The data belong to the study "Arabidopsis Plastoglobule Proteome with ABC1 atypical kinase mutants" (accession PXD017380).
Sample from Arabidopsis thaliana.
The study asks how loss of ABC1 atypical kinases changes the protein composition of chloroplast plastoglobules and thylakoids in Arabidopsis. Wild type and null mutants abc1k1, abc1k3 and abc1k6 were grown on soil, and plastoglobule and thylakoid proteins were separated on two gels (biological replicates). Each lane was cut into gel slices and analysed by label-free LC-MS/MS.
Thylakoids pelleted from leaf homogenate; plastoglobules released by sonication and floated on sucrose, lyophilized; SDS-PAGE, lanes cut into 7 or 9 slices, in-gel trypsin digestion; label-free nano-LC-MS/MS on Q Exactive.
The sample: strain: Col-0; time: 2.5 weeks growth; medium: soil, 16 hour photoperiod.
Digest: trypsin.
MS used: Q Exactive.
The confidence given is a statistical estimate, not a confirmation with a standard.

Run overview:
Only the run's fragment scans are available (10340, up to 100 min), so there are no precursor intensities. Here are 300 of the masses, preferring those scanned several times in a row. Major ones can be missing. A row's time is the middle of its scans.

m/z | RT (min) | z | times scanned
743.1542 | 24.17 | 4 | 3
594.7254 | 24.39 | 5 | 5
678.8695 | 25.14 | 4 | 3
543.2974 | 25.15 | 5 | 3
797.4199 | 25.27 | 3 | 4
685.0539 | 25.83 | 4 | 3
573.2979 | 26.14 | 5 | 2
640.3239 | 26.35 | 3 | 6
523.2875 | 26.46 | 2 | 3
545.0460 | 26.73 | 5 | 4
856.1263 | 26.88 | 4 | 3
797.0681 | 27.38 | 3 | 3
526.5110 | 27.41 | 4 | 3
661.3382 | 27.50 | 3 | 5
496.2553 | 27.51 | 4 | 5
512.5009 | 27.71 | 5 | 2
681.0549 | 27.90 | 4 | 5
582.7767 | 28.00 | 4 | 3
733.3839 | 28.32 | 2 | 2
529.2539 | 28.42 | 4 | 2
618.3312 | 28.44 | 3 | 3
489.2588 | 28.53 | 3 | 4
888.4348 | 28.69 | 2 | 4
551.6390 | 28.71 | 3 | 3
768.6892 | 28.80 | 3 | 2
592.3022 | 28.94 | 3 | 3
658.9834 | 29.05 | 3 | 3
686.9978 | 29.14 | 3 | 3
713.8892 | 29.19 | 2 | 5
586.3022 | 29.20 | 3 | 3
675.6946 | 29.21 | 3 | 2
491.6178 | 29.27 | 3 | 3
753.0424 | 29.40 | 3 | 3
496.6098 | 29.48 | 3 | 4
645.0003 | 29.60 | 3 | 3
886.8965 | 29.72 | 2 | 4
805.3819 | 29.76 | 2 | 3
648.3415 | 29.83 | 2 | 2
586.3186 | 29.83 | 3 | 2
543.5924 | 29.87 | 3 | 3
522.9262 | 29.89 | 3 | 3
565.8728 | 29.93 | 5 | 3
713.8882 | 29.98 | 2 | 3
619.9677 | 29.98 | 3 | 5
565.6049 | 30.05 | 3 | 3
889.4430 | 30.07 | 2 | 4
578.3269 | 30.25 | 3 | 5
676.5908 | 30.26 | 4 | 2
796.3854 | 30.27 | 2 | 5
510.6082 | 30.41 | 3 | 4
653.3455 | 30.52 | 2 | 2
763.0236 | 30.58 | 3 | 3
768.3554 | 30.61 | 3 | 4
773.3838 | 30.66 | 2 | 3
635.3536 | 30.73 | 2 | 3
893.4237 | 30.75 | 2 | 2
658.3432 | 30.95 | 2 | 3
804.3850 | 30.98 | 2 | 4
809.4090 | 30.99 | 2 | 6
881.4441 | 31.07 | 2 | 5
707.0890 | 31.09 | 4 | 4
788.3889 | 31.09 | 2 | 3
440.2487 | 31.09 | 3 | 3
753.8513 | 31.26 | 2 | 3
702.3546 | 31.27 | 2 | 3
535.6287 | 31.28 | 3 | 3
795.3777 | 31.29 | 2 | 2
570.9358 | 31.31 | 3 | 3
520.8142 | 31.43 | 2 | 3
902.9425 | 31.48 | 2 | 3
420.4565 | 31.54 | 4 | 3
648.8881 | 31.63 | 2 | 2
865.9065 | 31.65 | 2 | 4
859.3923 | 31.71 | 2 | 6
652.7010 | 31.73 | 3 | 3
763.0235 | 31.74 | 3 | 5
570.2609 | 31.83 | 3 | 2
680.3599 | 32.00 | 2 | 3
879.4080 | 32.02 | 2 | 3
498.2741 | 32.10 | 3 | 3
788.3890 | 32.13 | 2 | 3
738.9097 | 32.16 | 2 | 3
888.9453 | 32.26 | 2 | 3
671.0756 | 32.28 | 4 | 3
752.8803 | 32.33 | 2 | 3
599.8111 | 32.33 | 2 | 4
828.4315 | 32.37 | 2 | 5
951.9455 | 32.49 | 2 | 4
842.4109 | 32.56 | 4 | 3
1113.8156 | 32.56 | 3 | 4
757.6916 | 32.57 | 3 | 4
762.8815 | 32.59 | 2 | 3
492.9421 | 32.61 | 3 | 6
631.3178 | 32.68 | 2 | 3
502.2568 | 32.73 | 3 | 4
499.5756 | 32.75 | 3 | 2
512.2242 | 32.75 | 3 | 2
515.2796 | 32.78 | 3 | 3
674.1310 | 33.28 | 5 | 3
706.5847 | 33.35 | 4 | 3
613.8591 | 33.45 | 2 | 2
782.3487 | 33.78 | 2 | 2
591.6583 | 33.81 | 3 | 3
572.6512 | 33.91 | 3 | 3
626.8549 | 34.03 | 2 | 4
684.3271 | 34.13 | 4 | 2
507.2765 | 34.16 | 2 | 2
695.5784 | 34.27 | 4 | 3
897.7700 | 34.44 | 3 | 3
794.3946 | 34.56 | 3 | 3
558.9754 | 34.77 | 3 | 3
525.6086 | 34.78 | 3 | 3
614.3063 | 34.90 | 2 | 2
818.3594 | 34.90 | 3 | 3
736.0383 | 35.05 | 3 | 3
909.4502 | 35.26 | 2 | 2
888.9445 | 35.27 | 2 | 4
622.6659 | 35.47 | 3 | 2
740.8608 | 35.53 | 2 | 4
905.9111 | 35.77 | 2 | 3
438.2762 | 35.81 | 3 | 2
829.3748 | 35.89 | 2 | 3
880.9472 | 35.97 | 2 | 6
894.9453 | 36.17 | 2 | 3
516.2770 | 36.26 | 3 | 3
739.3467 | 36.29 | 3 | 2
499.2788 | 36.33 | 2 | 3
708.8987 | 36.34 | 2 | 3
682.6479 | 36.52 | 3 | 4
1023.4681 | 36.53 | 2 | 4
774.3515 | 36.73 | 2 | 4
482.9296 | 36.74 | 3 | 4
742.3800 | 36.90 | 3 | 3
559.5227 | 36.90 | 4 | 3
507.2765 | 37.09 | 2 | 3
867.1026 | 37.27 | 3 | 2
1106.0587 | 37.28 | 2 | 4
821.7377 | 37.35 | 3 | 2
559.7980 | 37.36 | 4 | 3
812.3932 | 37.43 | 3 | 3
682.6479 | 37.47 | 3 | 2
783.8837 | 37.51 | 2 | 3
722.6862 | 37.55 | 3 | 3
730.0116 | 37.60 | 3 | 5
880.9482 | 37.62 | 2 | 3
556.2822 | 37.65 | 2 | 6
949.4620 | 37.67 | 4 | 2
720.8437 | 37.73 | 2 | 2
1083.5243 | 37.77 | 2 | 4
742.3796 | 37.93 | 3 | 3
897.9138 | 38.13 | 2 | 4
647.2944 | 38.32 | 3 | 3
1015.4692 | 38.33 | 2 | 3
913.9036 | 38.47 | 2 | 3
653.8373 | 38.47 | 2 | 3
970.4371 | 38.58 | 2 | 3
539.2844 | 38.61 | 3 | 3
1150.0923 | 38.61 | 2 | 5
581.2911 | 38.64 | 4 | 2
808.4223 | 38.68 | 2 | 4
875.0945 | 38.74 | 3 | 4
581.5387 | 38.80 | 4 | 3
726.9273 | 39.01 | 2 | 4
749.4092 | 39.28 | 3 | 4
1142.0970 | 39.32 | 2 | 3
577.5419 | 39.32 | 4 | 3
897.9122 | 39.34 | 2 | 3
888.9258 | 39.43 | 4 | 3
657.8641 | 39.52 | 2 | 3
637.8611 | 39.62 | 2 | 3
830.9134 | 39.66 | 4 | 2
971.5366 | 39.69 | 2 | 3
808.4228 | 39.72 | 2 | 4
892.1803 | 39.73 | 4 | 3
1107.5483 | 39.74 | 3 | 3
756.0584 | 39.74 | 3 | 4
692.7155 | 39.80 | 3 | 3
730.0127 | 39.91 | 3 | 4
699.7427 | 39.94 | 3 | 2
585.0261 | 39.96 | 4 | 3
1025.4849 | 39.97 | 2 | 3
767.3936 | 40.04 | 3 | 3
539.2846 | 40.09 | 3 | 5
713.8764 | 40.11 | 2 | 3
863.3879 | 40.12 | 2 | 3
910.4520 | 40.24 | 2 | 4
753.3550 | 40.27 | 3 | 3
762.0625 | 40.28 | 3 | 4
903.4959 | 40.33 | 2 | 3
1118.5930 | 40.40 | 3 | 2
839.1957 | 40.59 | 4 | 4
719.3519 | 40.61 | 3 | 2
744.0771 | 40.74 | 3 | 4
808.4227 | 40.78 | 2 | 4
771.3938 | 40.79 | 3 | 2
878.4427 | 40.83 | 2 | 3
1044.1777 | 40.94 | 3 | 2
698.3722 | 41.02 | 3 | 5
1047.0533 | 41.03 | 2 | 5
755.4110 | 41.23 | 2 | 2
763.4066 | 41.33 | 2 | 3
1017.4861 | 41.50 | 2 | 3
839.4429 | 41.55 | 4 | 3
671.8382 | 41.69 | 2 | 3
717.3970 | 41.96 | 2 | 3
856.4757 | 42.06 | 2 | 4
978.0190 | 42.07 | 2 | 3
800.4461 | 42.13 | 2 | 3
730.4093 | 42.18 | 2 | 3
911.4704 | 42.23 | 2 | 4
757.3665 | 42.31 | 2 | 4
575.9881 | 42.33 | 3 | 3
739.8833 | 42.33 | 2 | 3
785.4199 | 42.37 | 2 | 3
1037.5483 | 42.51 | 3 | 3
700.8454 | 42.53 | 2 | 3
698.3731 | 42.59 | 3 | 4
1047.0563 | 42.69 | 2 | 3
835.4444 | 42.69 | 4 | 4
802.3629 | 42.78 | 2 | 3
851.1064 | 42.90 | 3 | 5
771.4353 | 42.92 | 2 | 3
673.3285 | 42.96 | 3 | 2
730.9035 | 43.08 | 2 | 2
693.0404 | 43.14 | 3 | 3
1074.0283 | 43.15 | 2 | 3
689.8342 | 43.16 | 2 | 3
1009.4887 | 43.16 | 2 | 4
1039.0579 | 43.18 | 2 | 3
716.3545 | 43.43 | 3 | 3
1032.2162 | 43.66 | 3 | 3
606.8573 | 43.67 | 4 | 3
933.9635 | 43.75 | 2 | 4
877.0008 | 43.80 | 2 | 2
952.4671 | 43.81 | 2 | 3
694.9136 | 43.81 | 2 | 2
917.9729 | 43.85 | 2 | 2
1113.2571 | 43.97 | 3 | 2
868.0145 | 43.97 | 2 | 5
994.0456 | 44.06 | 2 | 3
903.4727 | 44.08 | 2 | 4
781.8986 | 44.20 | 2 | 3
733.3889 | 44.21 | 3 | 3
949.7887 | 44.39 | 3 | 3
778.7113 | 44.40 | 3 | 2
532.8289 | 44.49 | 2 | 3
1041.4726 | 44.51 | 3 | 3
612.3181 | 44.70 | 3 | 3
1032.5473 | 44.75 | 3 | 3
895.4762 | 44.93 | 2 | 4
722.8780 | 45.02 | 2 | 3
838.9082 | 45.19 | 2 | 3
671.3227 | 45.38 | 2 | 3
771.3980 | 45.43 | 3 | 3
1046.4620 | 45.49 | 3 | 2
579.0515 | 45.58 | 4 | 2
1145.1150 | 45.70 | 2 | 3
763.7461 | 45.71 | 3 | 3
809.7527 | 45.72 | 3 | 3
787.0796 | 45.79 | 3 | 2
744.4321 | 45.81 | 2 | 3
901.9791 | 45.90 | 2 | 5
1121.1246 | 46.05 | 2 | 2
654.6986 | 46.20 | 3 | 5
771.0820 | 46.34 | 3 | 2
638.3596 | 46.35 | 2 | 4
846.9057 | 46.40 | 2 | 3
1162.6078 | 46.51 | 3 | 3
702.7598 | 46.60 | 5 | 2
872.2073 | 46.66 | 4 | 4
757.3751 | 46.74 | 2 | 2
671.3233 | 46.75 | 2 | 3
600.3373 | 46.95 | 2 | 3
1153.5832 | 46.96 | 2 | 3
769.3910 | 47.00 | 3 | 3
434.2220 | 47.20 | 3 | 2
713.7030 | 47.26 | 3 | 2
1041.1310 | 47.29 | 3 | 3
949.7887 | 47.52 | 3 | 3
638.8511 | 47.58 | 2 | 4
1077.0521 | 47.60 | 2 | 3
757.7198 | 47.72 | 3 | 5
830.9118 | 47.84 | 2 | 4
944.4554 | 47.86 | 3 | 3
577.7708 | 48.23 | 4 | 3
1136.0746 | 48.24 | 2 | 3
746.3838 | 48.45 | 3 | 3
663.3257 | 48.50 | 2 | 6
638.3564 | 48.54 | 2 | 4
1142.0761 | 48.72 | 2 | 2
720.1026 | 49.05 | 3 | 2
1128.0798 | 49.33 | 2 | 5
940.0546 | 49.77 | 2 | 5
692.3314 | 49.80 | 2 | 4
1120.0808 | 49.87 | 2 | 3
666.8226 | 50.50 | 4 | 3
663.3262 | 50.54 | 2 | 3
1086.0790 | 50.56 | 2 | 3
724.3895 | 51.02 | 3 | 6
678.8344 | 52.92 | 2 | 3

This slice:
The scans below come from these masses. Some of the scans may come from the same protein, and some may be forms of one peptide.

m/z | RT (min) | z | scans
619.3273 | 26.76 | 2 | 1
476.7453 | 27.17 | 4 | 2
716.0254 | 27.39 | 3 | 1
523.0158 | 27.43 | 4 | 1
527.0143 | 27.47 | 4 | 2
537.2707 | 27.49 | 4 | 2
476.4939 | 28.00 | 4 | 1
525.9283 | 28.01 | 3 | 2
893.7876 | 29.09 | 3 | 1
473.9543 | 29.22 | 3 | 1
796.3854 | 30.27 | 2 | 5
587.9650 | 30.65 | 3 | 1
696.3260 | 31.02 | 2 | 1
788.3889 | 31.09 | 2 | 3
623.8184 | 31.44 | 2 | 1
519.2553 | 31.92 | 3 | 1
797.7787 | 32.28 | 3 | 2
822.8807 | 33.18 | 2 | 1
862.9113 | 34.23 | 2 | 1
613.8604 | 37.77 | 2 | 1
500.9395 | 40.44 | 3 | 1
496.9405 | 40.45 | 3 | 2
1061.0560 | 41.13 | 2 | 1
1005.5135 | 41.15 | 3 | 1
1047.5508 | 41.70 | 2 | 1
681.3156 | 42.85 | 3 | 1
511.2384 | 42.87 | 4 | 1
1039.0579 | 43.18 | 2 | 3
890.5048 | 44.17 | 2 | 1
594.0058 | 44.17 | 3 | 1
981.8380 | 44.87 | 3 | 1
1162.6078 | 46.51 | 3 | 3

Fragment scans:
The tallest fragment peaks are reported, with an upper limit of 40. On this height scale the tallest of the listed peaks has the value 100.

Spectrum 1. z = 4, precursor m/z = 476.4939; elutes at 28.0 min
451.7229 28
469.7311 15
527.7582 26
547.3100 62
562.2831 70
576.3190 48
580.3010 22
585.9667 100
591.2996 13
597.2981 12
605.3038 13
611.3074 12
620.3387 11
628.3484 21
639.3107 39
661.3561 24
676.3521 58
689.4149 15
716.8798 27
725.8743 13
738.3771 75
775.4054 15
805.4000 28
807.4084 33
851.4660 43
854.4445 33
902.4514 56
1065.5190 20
Sequence: FAAYEKKYPEEASELK (almost certain)
Explained peaks: y8^2 at 451.7229, y5 at 547.3100, y14^3 at 562.2831, y15^3 at 585.9667, y10^2 at 597.2981, b10-H2O^2 at 605.3038, y11^2 at 661.3561, y6 at 676.3521, y12-H2O^2 at 716.8798, y12^2 at 725.8743, y7 at 805.4000, y13^2 at 807.4084, y8 at 902.4514, y9 at 1065.5190

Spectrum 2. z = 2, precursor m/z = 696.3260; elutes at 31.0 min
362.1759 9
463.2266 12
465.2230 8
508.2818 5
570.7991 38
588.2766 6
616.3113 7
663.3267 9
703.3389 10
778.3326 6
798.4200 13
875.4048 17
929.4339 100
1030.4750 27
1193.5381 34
Sequence: PTYTPESPGDATR (highly likely)
Explained peaks: b3 at 362.1759, b4 at 463.2266, y9^2 at 465.2230, y11-H2O^2 at 588.2766, y6 at 616.3113, y7 at 703.3389, y9 at 929.4339, y10 at 1030.4750, y11 at 1193.5381

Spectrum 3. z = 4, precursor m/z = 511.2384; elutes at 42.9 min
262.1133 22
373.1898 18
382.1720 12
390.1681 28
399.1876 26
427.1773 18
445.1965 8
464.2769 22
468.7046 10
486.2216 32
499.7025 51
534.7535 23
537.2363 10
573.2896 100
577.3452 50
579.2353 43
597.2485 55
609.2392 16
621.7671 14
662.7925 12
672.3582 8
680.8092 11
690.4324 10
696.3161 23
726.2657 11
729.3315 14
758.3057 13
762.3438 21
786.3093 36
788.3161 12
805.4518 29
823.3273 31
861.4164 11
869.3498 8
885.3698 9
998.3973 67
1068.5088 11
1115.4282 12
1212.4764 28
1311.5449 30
Sequence: unassigned

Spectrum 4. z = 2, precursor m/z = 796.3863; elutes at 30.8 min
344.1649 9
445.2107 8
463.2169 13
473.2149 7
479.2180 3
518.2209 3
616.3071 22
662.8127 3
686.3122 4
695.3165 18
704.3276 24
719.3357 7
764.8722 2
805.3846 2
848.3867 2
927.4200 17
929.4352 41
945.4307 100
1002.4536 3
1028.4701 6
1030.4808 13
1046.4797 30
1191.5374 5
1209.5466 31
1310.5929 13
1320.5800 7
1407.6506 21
Sequence: no confident match

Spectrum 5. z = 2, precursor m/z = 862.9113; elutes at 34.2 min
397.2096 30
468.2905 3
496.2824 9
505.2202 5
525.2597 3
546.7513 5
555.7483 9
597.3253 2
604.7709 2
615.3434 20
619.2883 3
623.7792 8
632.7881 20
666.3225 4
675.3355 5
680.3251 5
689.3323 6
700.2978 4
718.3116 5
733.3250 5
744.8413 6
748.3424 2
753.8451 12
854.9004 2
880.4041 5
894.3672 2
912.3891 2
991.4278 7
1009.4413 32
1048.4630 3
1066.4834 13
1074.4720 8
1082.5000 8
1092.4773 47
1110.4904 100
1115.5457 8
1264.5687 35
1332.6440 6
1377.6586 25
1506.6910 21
Sequence: TPGHPENFETPGIEVT (almost certain)
Explained peaks: internal-PGIE at 397.2096, internal-PGIEV at 496.2824, b9^2 at 505.2202, b10-H2O^2 at 546.7513, b10^2 at 555.7483, y6-H2O at 597.3253, y6 at 615.3434, b6 at 619.2883, b12-H2O^2 at 623.7792, b12^2 at 632.7881, b13-H2O^2 at 680.3251, b13^2 at 689.3323, internal-PENFET at 718.3116, b7 at 733.3250, b14-H2O^2 at 744.8413, b14^2 at 753.8451, b8 at 880.4041, b9-H2O at 991.4278, b9 at 1009.4413, a10 at 1082.5000, b10-H2O at 1092.4773, b10 at 1110.4904, b12 at 1264.5687, y12 at 1332.6440, b13 at 1377.6586, b14 at 1506.6910

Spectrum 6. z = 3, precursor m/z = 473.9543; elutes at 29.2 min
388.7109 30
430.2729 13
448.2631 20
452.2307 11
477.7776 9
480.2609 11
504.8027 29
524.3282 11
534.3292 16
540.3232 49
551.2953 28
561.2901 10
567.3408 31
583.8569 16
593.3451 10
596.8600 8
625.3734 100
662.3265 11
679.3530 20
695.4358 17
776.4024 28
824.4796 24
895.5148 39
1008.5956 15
Sequence: AVGLALAEKHLAAR (almost certain)
Explained peaks: y4 at 430.2729, y8^2 at 448.2631, y9^2 at 504.8027, y10^2 at 540.3232, y5 at 567.3408, y11^2 at 596.8600, y12^2 at 625.3734, y6 at 695.4358, y7 at 824.4796, y8 at 895.5148, y9 at 1008.5956

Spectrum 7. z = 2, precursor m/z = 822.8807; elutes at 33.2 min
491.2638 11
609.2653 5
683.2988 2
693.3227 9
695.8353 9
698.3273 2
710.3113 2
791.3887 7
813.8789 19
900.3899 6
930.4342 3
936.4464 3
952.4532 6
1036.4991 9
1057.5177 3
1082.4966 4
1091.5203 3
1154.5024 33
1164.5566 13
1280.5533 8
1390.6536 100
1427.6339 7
Sequence: H(ox)TPEGATLESDWSAK (more likely than not)
Explained peaks: y4 at 491.2638, b6 at 609.2653, y6 at 693.3227, y13^2 at 695.8353, b7 at 710.3113, precursor-H2O^2 at 813.8789, y9 at 1036.4991, b11 at 1154.5024, y11 at 1164.5566, y13 at 1390.6536

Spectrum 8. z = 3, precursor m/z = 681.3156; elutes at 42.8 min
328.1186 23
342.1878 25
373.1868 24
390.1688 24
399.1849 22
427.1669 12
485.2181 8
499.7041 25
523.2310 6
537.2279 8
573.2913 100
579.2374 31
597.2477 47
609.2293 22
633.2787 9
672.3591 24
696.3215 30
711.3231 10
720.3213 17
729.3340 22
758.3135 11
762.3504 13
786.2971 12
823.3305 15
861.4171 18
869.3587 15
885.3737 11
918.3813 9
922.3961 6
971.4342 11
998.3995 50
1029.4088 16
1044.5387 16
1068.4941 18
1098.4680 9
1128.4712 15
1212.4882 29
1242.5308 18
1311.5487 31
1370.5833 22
Sequence: NNLGWPYEPFQVPDDVK and an aluminium ion in place of three protons (+23.958 Da), position not fixed by the fragments (about even)
Explained peaks: internal-PDD at 328.1186, internal-PFQ at 373.1868, y5 at 573.2913, y6 at 672.3591, y12^2 at 729.3340, b8 at 998.3995, y9 at 1044.5387, b10 at 1242.5308, b11 at 1370.5833

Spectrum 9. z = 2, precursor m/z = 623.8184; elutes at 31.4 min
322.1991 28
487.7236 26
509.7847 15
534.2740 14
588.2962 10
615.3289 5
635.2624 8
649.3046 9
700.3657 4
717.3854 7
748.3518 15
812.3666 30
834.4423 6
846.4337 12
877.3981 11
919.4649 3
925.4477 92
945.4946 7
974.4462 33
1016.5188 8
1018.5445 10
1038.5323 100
Sequence: AHILYDEVMR (almost certain)
Explained peaks: y4 at 534.2740, y9^2 at 588.2962, y5 at 649.3046, y6 at 812.3666, y7 at 925.4477, y8 at 1038.5323

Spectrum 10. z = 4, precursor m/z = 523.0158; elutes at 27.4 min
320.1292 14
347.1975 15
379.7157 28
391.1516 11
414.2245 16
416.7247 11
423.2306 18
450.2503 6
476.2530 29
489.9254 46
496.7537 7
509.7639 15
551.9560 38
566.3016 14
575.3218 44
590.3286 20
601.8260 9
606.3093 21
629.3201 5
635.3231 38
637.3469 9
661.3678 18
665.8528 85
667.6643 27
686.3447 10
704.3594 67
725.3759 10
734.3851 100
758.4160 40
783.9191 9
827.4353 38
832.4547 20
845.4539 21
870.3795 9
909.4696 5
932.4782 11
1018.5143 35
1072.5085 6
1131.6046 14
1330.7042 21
Sequence: ANSYSVHGAALGEKEVEATR (almost certain)
Explained peaks: y7^2 at 416.7247, y4 at 476.2530, y14^3 at 489.9254, y9^2 at 509.7639, y16^3 at 551.9560, y10^2 at 566.3016, y5 at 575.3218, y11^2 at 601.8260, y17^3 at 606.3093, y18^3 at 635.3231, y12^2 at 637.3469, y13^2 at 665.8528, y6-H2O at 686.3447, y6 at 704.3594, y14-H2O^2 at 725.3759, y14^2 at 734.3851, y15^2 at 783.9191, y16^2 at 827.4353, y7 at 832.4547, b9-NH3 at 870.3795, y9 at 1018.5143, y10 at 1131.6046, y13 at 1330.7042

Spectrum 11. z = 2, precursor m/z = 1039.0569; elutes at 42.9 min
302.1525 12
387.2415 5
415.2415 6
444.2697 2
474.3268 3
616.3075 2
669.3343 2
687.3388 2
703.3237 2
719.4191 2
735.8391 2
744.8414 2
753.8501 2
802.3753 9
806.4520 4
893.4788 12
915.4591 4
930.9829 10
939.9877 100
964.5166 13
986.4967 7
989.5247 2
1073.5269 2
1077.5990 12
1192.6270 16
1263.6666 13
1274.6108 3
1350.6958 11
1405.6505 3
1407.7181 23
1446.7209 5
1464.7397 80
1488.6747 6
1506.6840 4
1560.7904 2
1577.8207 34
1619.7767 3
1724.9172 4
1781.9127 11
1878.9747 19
Sequence: VVPGFLGGSADLASSNMTLLK (almost certain)
Explained peaks: internal-PGF at 302.1525, y4 at 474.3268, y6 at 719.4191, y7 at 806.4520, y8 at 893.4788, y19-H2O^2 at 930.9829, y19^2 at 939.9877, y9 at 964.5166, y20^2 at 989.5247, y10 at 1077.5990, y11 at 1192.6270, y12 at 1263.6666, y13 at 1350.6958, y14 at 1407.7181, y15-H2O at 1446.7209, y15 at 1464.7397, y16-NH3 at 1560.7904, y16 at 1577.8207, y18 at 1781.9127, y19 at 1878.9747

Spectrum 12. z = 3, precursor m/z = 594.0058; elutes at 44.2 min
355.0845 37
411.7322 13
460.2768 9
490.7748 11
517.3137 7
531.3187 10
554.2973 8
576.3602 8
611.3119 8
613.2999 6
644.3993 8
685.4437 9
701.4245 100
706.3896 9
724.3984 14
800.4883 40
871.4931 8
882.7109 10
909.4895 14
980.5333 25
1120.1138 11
Sequence: TGPLGQGIANAVGLALAEK (almost certain)
Explained peaks: y4 at 460.2768, y5 at 531.3187, b6 at 554.2973, b7 at 611.3119, y6 at 644.3993, y7 at 701.4245, y15^2 at 706.3896, b8 at 724.3984, y8 at 800.4883, b10 at 909.4895, b11 at 980.5333

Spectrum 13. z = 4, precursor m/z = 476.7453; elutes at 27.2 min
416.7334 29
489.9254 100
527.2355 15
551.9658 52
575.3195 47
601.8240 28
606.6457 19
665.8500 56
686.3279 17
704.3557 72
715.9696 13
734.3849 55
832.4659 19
Relative to scan 10, this peptide measures about 185.08 Da lighter. Recurring here: scan 10's y6, y7, y7^2, y11^2, y13^2, y14^2, y14^3 and y16^3.
Sequence: SYSVHGAALGEKEVEATR (highly likely)
Explained peaks: y7^2 at 416.7334, y14^3 at 489.9254, y16^3 at 551.9658, y5 at 575.3195, y11^2 at 601.8240, y13^2 at 665.8500, y6 at 704.3557, y14^2 at 734.3849, y7 at 832.4659

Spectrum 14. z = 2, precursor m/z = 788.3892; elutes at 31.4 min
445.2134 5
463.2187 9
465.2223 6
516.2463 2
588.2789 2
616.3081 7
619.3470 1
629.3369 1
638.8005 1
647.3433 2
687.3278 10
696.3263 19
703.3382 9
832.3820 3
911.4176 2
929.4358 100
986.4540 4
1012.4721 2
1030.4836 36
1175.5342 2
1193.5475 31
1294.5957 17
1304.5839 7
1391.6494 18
Against scan 2, this peptide measures about 184.13 Da heavier. Recurring here: that scan's y6, y7, y9, y9^2, y10 and y11. Shifted by that mass: that scan's b4 to 647.3433 (b6 here).
Sequence: ALPTYTPESPGDATR (almost certain)
Explained peaks: internal-PTYT at 463.2187, y9^2 at 465.2223, y6 at 616.3081, a6 at 619.3470, b6-H2O at 629.3369, y12-H2O^2 at 638.8005, b6 at 647.3433, y13-H2O^2 at 687.3278, y13^2 at 696.3263, y7 at 703.3382, y8 at 832.3820, y9-H2O at 911.4176, y9 at 929.4358, y10-H2O at 1012.4721, y10 at 1030.4836, y11-H2O at 1175.5342, y11 at 1193.5475, y12 at 1294.5957, y13 at 1391.6494

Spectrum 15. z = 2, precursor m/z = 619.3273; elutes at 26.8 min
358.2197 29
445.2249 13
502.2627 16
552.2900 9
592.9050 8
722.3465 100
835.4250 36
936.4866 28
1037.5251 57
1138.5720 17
Sequence: VTTTIGYGSPNK (almost certain)
Explained peaks: y5 at 502.2627, y7 at 722.3465, y8 at 835.4250, y9 at 936.4866, y10 at 1037.5251, y11 at 1138.5720

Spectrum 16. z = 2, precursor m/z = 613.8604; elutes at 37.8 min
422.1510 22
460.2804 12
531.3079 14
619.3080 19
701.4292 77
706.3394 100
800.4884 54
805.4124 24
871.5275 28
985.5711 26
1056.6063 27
Relative to scan 12, the neutral mass is about 553.29 Da lighter. Shared peaks include scan 12's y4, y5, y7 and y8.
Sequence: GIANAVGLALAEK (almost certain)
Explained peaks: y4 at 460.2804, y5 at 531.3079, y7 at 701.4292, y8 at 800.4884, y9 at 871.5275, y10 at 985.5711, y11 at 1056.6063

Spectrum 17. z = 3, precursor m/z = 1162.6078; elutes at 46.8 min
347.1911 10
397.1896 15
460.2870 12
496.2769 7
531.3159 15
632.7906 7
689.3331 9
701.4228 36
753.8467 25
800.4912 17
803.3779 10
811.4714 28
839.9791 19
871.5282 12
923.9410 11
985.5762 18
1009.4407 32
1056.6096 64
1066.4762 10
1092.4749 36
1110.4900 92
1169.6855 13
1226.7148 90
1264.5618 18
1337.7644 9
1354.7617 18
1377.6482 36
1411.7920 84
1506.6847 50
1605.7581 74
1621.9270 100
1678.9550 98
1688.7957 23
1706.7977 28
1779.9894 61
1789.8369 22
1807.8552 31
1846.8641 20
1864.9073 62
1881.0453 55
Compared with scan 12, the neutral mass is about 1705.81 Da heavier. The peaks in common include scan 12's y5, y7 and y8.
Sequence: TPGHPENFETPGIEVTTGPLGQGIANAVGLALAEK (almost certain)
Explained peaks: y3 at 347.1911, internal-PGIEV at 496.2769, y5 at 531.3159, b12^2 at 632.7906, b13^2 at 689.3331, y7 at 701.4228, b14^2 at 753.8467, y8 at 800.4912, b15^2 at 803.3779, y17^2 at 811.4714, y18^2 at 839.9791, y9 at 871.5282, b18-H2O^2 at 923.9410, y10 at 985.5762, b9 at 1009.4407, y11 at 1056.6096, b10-H2O at 1092.4749, b10 at 1110.4900, y12 at 1169.6855, y13 at 1226.7148, b12 at 1264.5618, y14 at 1354.7617, b13 at 1377.6482, y15 at 1411.7920, b14 at 1506.6847, b15 at 1605.7581, y17 at 1621.9270, y18 at 1678.9550, b16-H2O at 1688.7957, b16 at 1706.7977, y19 at 1779.9894, b17-H2O at 1789.8369, b17 at 1807.8552, b18-H2O at 1846.8641, y20 at 1881.0453

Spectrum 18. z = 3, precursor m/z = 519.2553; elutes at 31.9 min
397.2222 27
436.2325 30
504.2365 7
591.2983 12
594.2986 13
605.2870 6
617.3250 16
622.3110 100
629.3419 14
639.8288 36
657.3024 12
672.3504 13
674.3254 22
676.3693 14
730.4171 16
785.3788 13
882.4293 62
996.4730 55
Sequence: YNPK(cam)NPYWFNR (highly likely)
Explained peaks: internal-NPK(cam) at 397.2222, y3 at 436.2325, y8^2 at 591.2983, y4-NH3 at 605.2870, y4 at 622.3110, y9^2 at 639.8288, b5-NH3 at 657.3024, b5 at 674.3254, y5 at 785.3788, y6 at 882.4293, y7 at 996.4730

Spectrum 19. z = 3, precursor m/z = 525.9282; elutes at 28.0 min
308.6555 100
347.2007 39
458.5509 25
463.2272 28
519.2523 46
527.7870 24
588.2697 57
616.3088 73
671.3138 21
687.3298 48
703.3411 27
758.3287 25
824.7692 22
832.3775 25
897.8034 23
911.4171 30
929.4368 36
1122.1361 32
The same neutral mass as scan 14, at another charge, but 3 min earlier. Recurring here: that scan's y6, y7, y8 and y9.
Sequence: ALPTYTPESPGDATR (highly likely)
Explained peaks: y6^2 at 308.6555, y3 at 347.2007, y5 at 519.2523, y11-H2O^2 at 588.2697, y6 at 616.3088, y13-H2O^2 at 687.3298, y7 at 703.3411, y8 at 832.3775, y9-H2O at 911.4171, y9 at 929.4368

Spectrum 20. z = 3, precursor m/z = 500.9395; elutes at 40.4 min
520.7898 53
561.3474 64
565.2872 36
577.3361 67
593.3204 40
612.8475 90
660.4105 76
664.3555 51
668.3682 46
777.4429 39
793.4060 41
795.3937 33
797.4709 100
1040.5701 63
Sequence: FEALGWHVIW(ox)VK (more likely than not)
Explained peaks: y8^2 at 520.7898, y4 at 561.3474, y9^2 at 577.3361, y10^2 at 612.8475, y5 at 660.4105, y11-H2O^2 at 668.3682, y6 at 797.4709, y8 at 1040.5701

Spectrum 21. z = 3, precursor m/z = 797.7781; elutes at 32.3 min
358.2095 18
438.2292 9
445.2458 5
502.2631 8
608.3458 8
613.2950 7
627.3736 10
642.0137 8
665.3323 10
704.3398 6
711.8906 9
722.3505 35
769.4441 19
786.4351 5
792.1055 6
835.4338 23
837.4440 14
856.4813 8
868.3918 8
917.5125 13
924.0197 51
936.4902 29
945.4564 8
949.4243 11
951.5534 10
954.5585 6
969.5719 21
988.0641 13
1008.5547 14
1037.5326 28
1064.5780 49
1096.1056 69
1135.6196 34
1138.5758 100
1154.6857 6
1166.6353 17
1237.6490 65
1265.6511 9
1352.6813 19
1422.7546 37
Against scan 15, this peptide measures about 1153.67 Da heavier. Shared peaks include that scan's y5, y7, y8, y9, y10 and y11.
Sequence: TVTDKPTLIK(cam)VTTTIGYGSPNK (highly likely)
Explained peaks: y3 at 358.2095, y4 at 445.2458, y5 at 502.2631, b11^2 at 627.3736, y6 at 665.3323, y7-H2O at 704.3398, y13^2 at 711.8906, y7 at 722.3505, precursor-NH3^3 at 792.1055, y8 at 835.4338, b8 at 856.4813, y17^2 at 924.0197, y9 at 936.4902, b9-H2O at 951.5534, b9 at 969.5719, y18^2 at 988.0641, b19-H2O^2 at 1008.5547, y10 at 1037.5326, y20^2 at 1096.1056, y11 at 1138.5758, b10 at 1154.6857, y12 at 1237.6490, y13 at 1422.7546

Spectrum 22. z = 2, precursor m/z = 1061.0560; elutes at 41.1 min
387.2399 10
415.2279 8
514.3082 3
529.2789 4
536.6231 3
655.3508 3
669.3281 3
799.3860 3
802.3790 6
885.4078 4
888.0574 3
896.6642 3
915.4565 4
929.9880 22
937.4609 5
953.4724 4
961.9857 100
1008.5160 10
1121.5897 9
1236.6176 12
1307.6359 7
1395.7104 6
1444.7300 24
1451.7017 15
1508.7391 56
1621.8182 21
Sequence: VVPGFLGGSADLAS(fo)SNM(ox)TLLK (less likely); alternatively VVPGFLGGSADLASS(fo)NM(ox)TLLK (less likely); alternatively VVPGFLGGSADLASSNM(ox)T(fo)LLK (less likely)
The site of the modification is ambiguous.
Explained peaks (best match): internal-PGFLGG at 529.2789, y19-CH4SO^2 at 929.9880, y8 at 937.4609, y19-NH3^2 at 953.4724, y19^2 at 961.9857, y9 at 1008.5160, y10 at 1121.5897, y11 at 1236.6176, y12 at 1307.6359, y15-CH4SO at 1444.7300, y14 at 1451.7017, y15 at 1508.7391, y16 at 1621.8182

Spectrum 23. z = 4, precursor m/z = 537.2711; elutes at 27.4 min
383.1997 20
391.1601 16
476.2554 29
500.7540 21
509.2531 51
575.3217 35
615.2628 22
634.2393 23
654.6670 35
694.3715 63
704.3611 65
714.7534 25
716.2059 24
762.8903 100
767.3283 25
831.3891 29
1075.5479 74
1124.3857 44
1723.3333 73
Sequence: ANSYSVHGAALGEK(cam)EVEATR (less likely); alternatively ANSYSVHGAALGE(cam)KEVEATR (less likely)
The site of the modification is ambiguous.
Explained peaks (best match): y4 at 476.2554, y8-H2O^2 at 500.7540, y5 at 575.3217, y13^2 at 694.3715, y6 at 704.3611, y14^2 at 762.8903, y9 at 1075.5479

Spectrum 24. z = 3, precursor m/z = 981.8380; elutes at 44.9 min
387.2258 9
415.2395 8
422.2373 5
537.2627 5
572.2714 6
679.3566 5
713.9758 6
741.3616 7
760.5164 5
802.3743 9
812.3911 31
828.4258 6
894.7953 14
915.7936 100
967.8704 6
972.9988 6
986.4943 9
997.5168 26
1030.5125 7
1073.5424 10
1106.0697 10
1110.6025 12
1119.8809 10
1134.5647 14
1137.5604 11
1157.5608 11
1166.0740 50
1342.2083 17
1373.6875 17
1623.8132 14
Sequence: VVPGFLGGSADLASSNM(ox)TLLK(cam)AFGDFQK (about even)
Explained peaks: y3 at 422.2373, y4 at 537.2627, y6 at 741.3616, y7 at 812.3911, y26^3 at 915.7936, y8 at 997.5168, y9 at 1110.6025, y21^2 at 1137.5604, y22-NH3^2 at 1157.5608, y22^2 at 1166.0740

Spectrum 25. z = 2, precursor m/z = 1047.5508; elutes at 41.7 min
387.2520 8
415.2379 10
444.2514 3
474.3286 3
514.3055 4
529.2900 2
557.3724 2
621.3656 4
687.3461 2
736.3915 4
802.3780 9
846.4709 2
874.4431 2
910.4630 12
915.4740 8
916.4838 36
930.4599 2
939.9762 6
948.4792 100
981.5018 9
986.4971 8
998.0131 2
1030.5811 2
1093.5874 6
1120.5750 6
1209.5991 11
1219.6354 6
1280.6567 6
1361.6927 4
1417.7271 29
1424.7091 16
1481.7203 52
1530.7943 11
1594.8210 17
Against scan 11, this peptide measures about 16.99 Da heavier. The peaks in common include scan 11's y4. Moved by the same mass: that scan's y6 to 736.3915, y8 to 910.4630, y9 to 981.5018, y11 to 1209.5991, y12 to 1280.6567.
Sequence: VVPGFLGGSADLASSN(deam)M(ox)TLLK (almost certain)
Explained peaks: internal-PGFL at 415.2379, y4 at 474.3286, y5-CH4SO at 557.3724, y5 at 621.3656, y6 at 736.3915, y8 at 910.4630, y19-CH4SO^2 at 916.4838, y19-NH3^2 at 939.9762, y19^2 at 948.4792, y9 at 981.5018, y20^2 at 998.0131, y10-CH4SO at 1030.5811, y11 at 1209.5991, y12 at 1280.6567, y15-CH4SO at 1417.7271, y14 at 1424.7091, y15 at 1481.7203, y16 at 1594.8210

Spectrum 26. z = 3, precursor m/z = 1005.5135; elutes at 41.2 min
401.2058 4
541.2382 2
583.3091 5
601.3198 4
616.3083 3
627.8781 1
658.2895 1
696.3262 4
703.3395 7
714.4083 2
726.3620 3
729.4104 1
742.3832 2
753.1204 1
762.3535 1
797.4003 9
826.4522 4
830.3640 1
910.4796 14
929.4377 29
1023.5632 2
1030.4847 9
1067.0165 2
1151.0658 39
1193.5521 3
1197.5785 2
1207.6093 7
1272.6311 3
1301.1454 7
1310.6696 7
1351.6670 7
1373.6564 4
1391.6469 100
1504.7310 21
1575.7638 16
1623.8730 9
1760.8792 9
Sequence: SIITGELPAGWEK(cam)ALPTYTPESPGDATR (less likely)
Explained peaks: internal-ITGE at 401.2058, internal-PAGWE at 541.2382, b6-H2O at 583.3091, b6 at 601.3198, y6 at 616.3083, y13^2 at 696.3262, y7 at 703.3395, b7 at 714.4083, internal-PAGWEK(cam) at 726.3620, y9 at 929.4377, y10 at 1030.4847, y19^2 at 1067.0165, y21^2 at 1151.0658, y11 at 1193.5521, y22^2 at 1207.6093, y13-H2O at 1373.6564, y13 at 1391.6469, y14 at 1504.7310, y15 at 1575.7638, b15 at 1623.8730, y16 at 1760.8792

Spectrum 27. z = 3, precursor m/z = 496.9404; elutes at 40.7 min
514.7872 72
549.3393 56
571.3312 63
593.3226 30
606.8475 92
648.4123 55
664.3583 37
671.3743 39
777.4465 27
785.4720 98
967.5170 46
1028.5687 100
Sequence: FEALGWHVIW(kyn)VK (highly likely)
Explained peaks: y8^2 at 514.7872, y4 at 549.3393, y9^2 at 571.3312, y10^2 at 606.8475, y5 at 648.4123, y11^2 at 671.3743, y6 at 785.4720, y8 at 1028.5687

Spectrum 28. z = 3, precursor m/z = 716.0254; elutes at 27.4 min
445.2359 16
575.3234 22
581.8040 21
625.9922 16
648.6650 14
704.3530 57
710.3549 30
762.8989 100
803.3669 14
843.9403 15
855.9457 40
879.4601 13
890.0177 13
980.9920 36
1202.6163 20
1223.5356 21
Sequence: ANSYSVHGAALGEK(cam)EVEATR (less likely); alternatively ANSYSVH(cam)GAALGEKEVEATR (less likely)
The site of the modification is ambiguous.
Explained peaks (best match): y7^2 at 445.2359, y5 at 575.3234, y6 at 704.3530, precursor-NH3^3 at 710.3549, y14^2 at 762.8989, y16^2 at 855.9457, y18^2 at 980.9920

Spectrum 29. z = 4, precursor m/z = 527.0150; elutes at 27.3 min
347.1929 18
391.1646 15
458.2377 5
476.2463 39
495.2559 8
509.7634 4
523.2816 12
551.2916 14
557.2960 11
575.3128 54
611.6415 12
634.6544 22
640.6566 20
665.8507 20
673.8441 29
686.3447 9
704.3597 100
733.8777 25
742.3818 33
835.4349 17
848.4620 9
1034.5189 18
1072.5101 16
Sequence: ANSYSVH(ox)GAALGEKEVEATR (less likely)
Explained peaks: y4-H2O at 458.2377, y4 at 476.2463, y14^3 at 495.2559, y9^2 at 509.7634, y16^3 at 557.2960, y5 at 575.3128, y17^3 at 611.6415, y18^3 at 640.6566, y13^2 at 665.8507, y6-H2O at 686.3447, y6 at 704.3597, y14-NH3^2 at 733.8777, y14^2 at 742.3818, y16^2 at 835.4349

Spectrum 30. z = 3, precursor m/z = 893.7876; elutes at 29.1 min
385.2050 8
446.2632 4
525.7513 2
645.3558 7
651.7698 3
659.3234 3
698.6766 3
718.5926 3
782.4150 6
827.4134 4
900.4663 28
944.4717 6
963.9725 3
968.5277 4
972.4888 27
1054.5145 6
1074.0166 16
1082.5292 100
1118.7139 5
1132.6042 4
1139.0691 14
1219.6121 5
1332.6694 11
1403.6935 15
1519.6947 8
Sequence: VTTTIGYGSPNK(cam)ANSYSVHGAALGEK (about even)
Explained peaks: b4-H2O at 385.2050, y4 at 446.2632, y7 at 645.3558, y8 at 782.4150, y17^2 at 900.4663, y19-NH3^2 at 963.9725, y10 at 968.5277, y19^2 at 972.4888, y21-NH3^2 at 1074.0166, y21^2 at 1082.5292, y22^2 at 1139.0691, y13 at 1332.6694, y14 at 1403.6935

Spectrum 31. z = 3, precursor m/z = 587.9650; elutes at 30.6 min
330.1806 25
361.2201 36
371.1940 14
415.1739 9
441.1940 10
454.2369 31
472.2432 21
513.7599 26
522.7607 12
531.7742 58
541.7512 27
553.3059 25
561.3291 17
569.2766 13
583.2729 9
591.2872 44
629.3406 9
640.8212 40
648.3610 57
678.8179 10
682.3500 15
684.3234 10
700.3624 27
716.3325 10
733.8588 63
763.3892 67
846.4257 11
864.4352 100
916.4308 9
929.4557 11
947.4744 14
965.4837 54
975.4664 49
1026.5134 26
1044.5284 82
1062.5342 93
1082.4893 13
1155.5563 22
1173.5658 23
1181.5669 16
Sequence: AAVETVEPTTDSSIVDK (almost certain)
Explained peaks: b4 at 371.1940, b5-H2O at 454.2369, b5 at 472.2432, y10-H2O^2 at 522.7607, y10^2 at 531.7742, b6-H2O at 553.3059, y5 at 561.3291, y6 at 648.3610, b7-H2O at 682.3500, b7 at 700.3624, y7 at 763.3892, y8-H2O at 846.4257, y8 at 864.4352, y9-H2O at 947.4744, y9 at 965.4837, y10-H2O at 1044.5284, y10 at 1062.5342, y11-H2O at 1173.5658

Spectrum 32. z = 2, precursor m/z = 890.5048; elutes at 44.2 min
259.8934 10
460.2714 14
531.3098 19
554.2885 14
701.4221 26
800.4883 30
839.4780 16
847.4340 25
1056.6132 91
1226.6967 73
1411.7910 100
The same neutral mass as scan 12, at another charge and at about the same time. Recurring here: that scan's b6, y4, y5, y7 and y8.
Sequence: TGPLGQGIANAVGLALAEK (highly likely)
Explained peaks: y4 at 460.2714, y5 at 531.3098, b6 at 554.2885, y7 at 701.4221, y8 at 800.4883, y11 at 1056.6132, y13 at 1226.6967, y15 at 1411.7910

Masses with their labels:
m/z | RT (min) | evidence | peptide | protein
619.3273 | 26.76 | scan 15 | VTTTIGYGSPNK | TKL-1 (or a close relative)
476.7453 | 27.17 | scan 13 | SYSVHGAALGEKEVEATR | TKL-1 (or a close relative)
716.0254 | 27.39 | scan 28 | ANSYSVHGAALGEK(cam)EVEATR (only a guess) | TKL-1 (or a close relative), if the peptide is right
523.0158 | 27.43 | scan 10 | ANSYSVHGAALGEKEVEATR | TKL-1 (or a close relative)
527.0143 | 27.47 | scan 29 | ANSYSVH(ox)GAALGEKEVEATR (only a guess) | TKL-1 (or a close relative), if the peptide is right
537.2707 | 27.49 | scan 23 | ANSYSVHGAALGEK(cam)EVEATR (only a guess) | TKL-1 (or a close relative), if the peptide is right
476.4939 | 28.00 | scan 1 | FAAYEKKYPEEASELK | TKL-1
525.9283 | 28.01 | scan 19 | ALPTYTPESPGDATR | TKL-1
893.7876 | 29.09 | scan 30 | VTTTIGYGSPNK(cam)ANSYSVHGAALGEK (only a guess) | TKL-1 (or a close relative), if the peptide is right
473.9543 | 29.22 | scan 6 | AVGLALAEKHLAAR | TKL-1 (or a close relative)
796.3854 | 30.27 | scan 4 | unknown | -
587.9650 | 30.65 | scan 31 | AAVETVEPTTDSSIVDK | TKL-1
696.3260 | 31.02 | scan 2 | PTYTPESPGDATR | TKL-1
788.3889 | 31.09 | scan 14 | ALPTYTPESPGDATR | TKL-1
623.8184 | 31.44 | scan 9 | AHILYDEVMR | TKL-1
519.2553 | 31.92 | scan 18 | YNPK(cam)NPYWFNR | TKL-1 (or a close relative)
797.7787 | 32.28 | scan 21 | TVTDKPTLIK(cam)VTTTIGYGSPNK | TKL-1
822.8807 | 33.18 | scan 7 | H(ox)TPEGATLESDWSAK (uncertain) | TKL-1, if the peptide is right
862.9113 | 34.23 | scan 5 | TPGHPENFETPGIEVT | TKL-1
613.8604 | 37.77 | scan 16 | GIANAVGLALAEK | TKL-1 (or a close relative)
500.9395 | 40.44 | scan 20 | FEALGWHVIW(ox)VK (uncertain) | TKL-1 (or a close relative), if the peptide is right
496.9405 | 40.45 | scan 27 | FEALGWHVIW(kyn)VK | TKL-1 (or a close relative)
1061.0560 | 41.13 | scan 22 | VVPGFLGGSADLAS(fo)SNM(ox)TLLK (only a guess) | TKL-1, if the peptide is right
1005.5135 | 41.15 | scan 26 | SIITGELPAGWEK(cam)ALPTYTPESPGDATR (only a guess) | TKL-1, if the peptide is right
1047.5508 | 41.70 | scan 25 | VVPGFLGGSADLASSN(deam)M(ox)TLLK | TKL-1
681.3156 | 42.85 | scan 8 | NNLGWPYEPFQVPDDVK, carrying an aluminium ion in place of three protons (+23.958 Da) at an undetermined site (only a guess) | TKL-1, if the peptide is right
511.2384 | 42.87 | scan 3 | unknown | -
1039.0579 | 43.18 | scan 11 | VVPGFLGGSADLASSNMTLLK | TKL-1
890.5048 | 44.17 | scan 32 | TGPLGQGIANAVGLALAEK | TKL-1 (or a close relative)
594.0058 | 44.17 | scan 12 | TGPLGQGIANAVGLALAEK | TKL-1 (or a close relative)
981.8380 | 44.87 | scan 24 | VVPGFLGGSADLASSNM(ox)TLLK(cam)AFGDFQK (only a guess) | TKL-1, if the peptide is right
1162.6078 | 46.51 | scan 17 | TPGHPENFETPGIEVTTGPLGQGIANAVGLALAEK | TKL-1

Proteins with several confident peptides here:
- Scans 1, 2, 5, 6, 9, 10, 11, 12, 13, 14, 15, 16, 17, 18, 19, 21, 25, 27, 31 and 32: 17 peptides of Transketolase-1, chloroplastic (TKL-1, Q8RWV0). These scans cover residues 67-83, 114-134, 175-214, 283-294, 312-353, 391-406, 420-434 and 447-467 of its 741 residues. 8 of the peptides could also come from a close relative. Scans 7, 8, 20, 22, 23, 24, 26, 28, 29 and 30 may belong here too.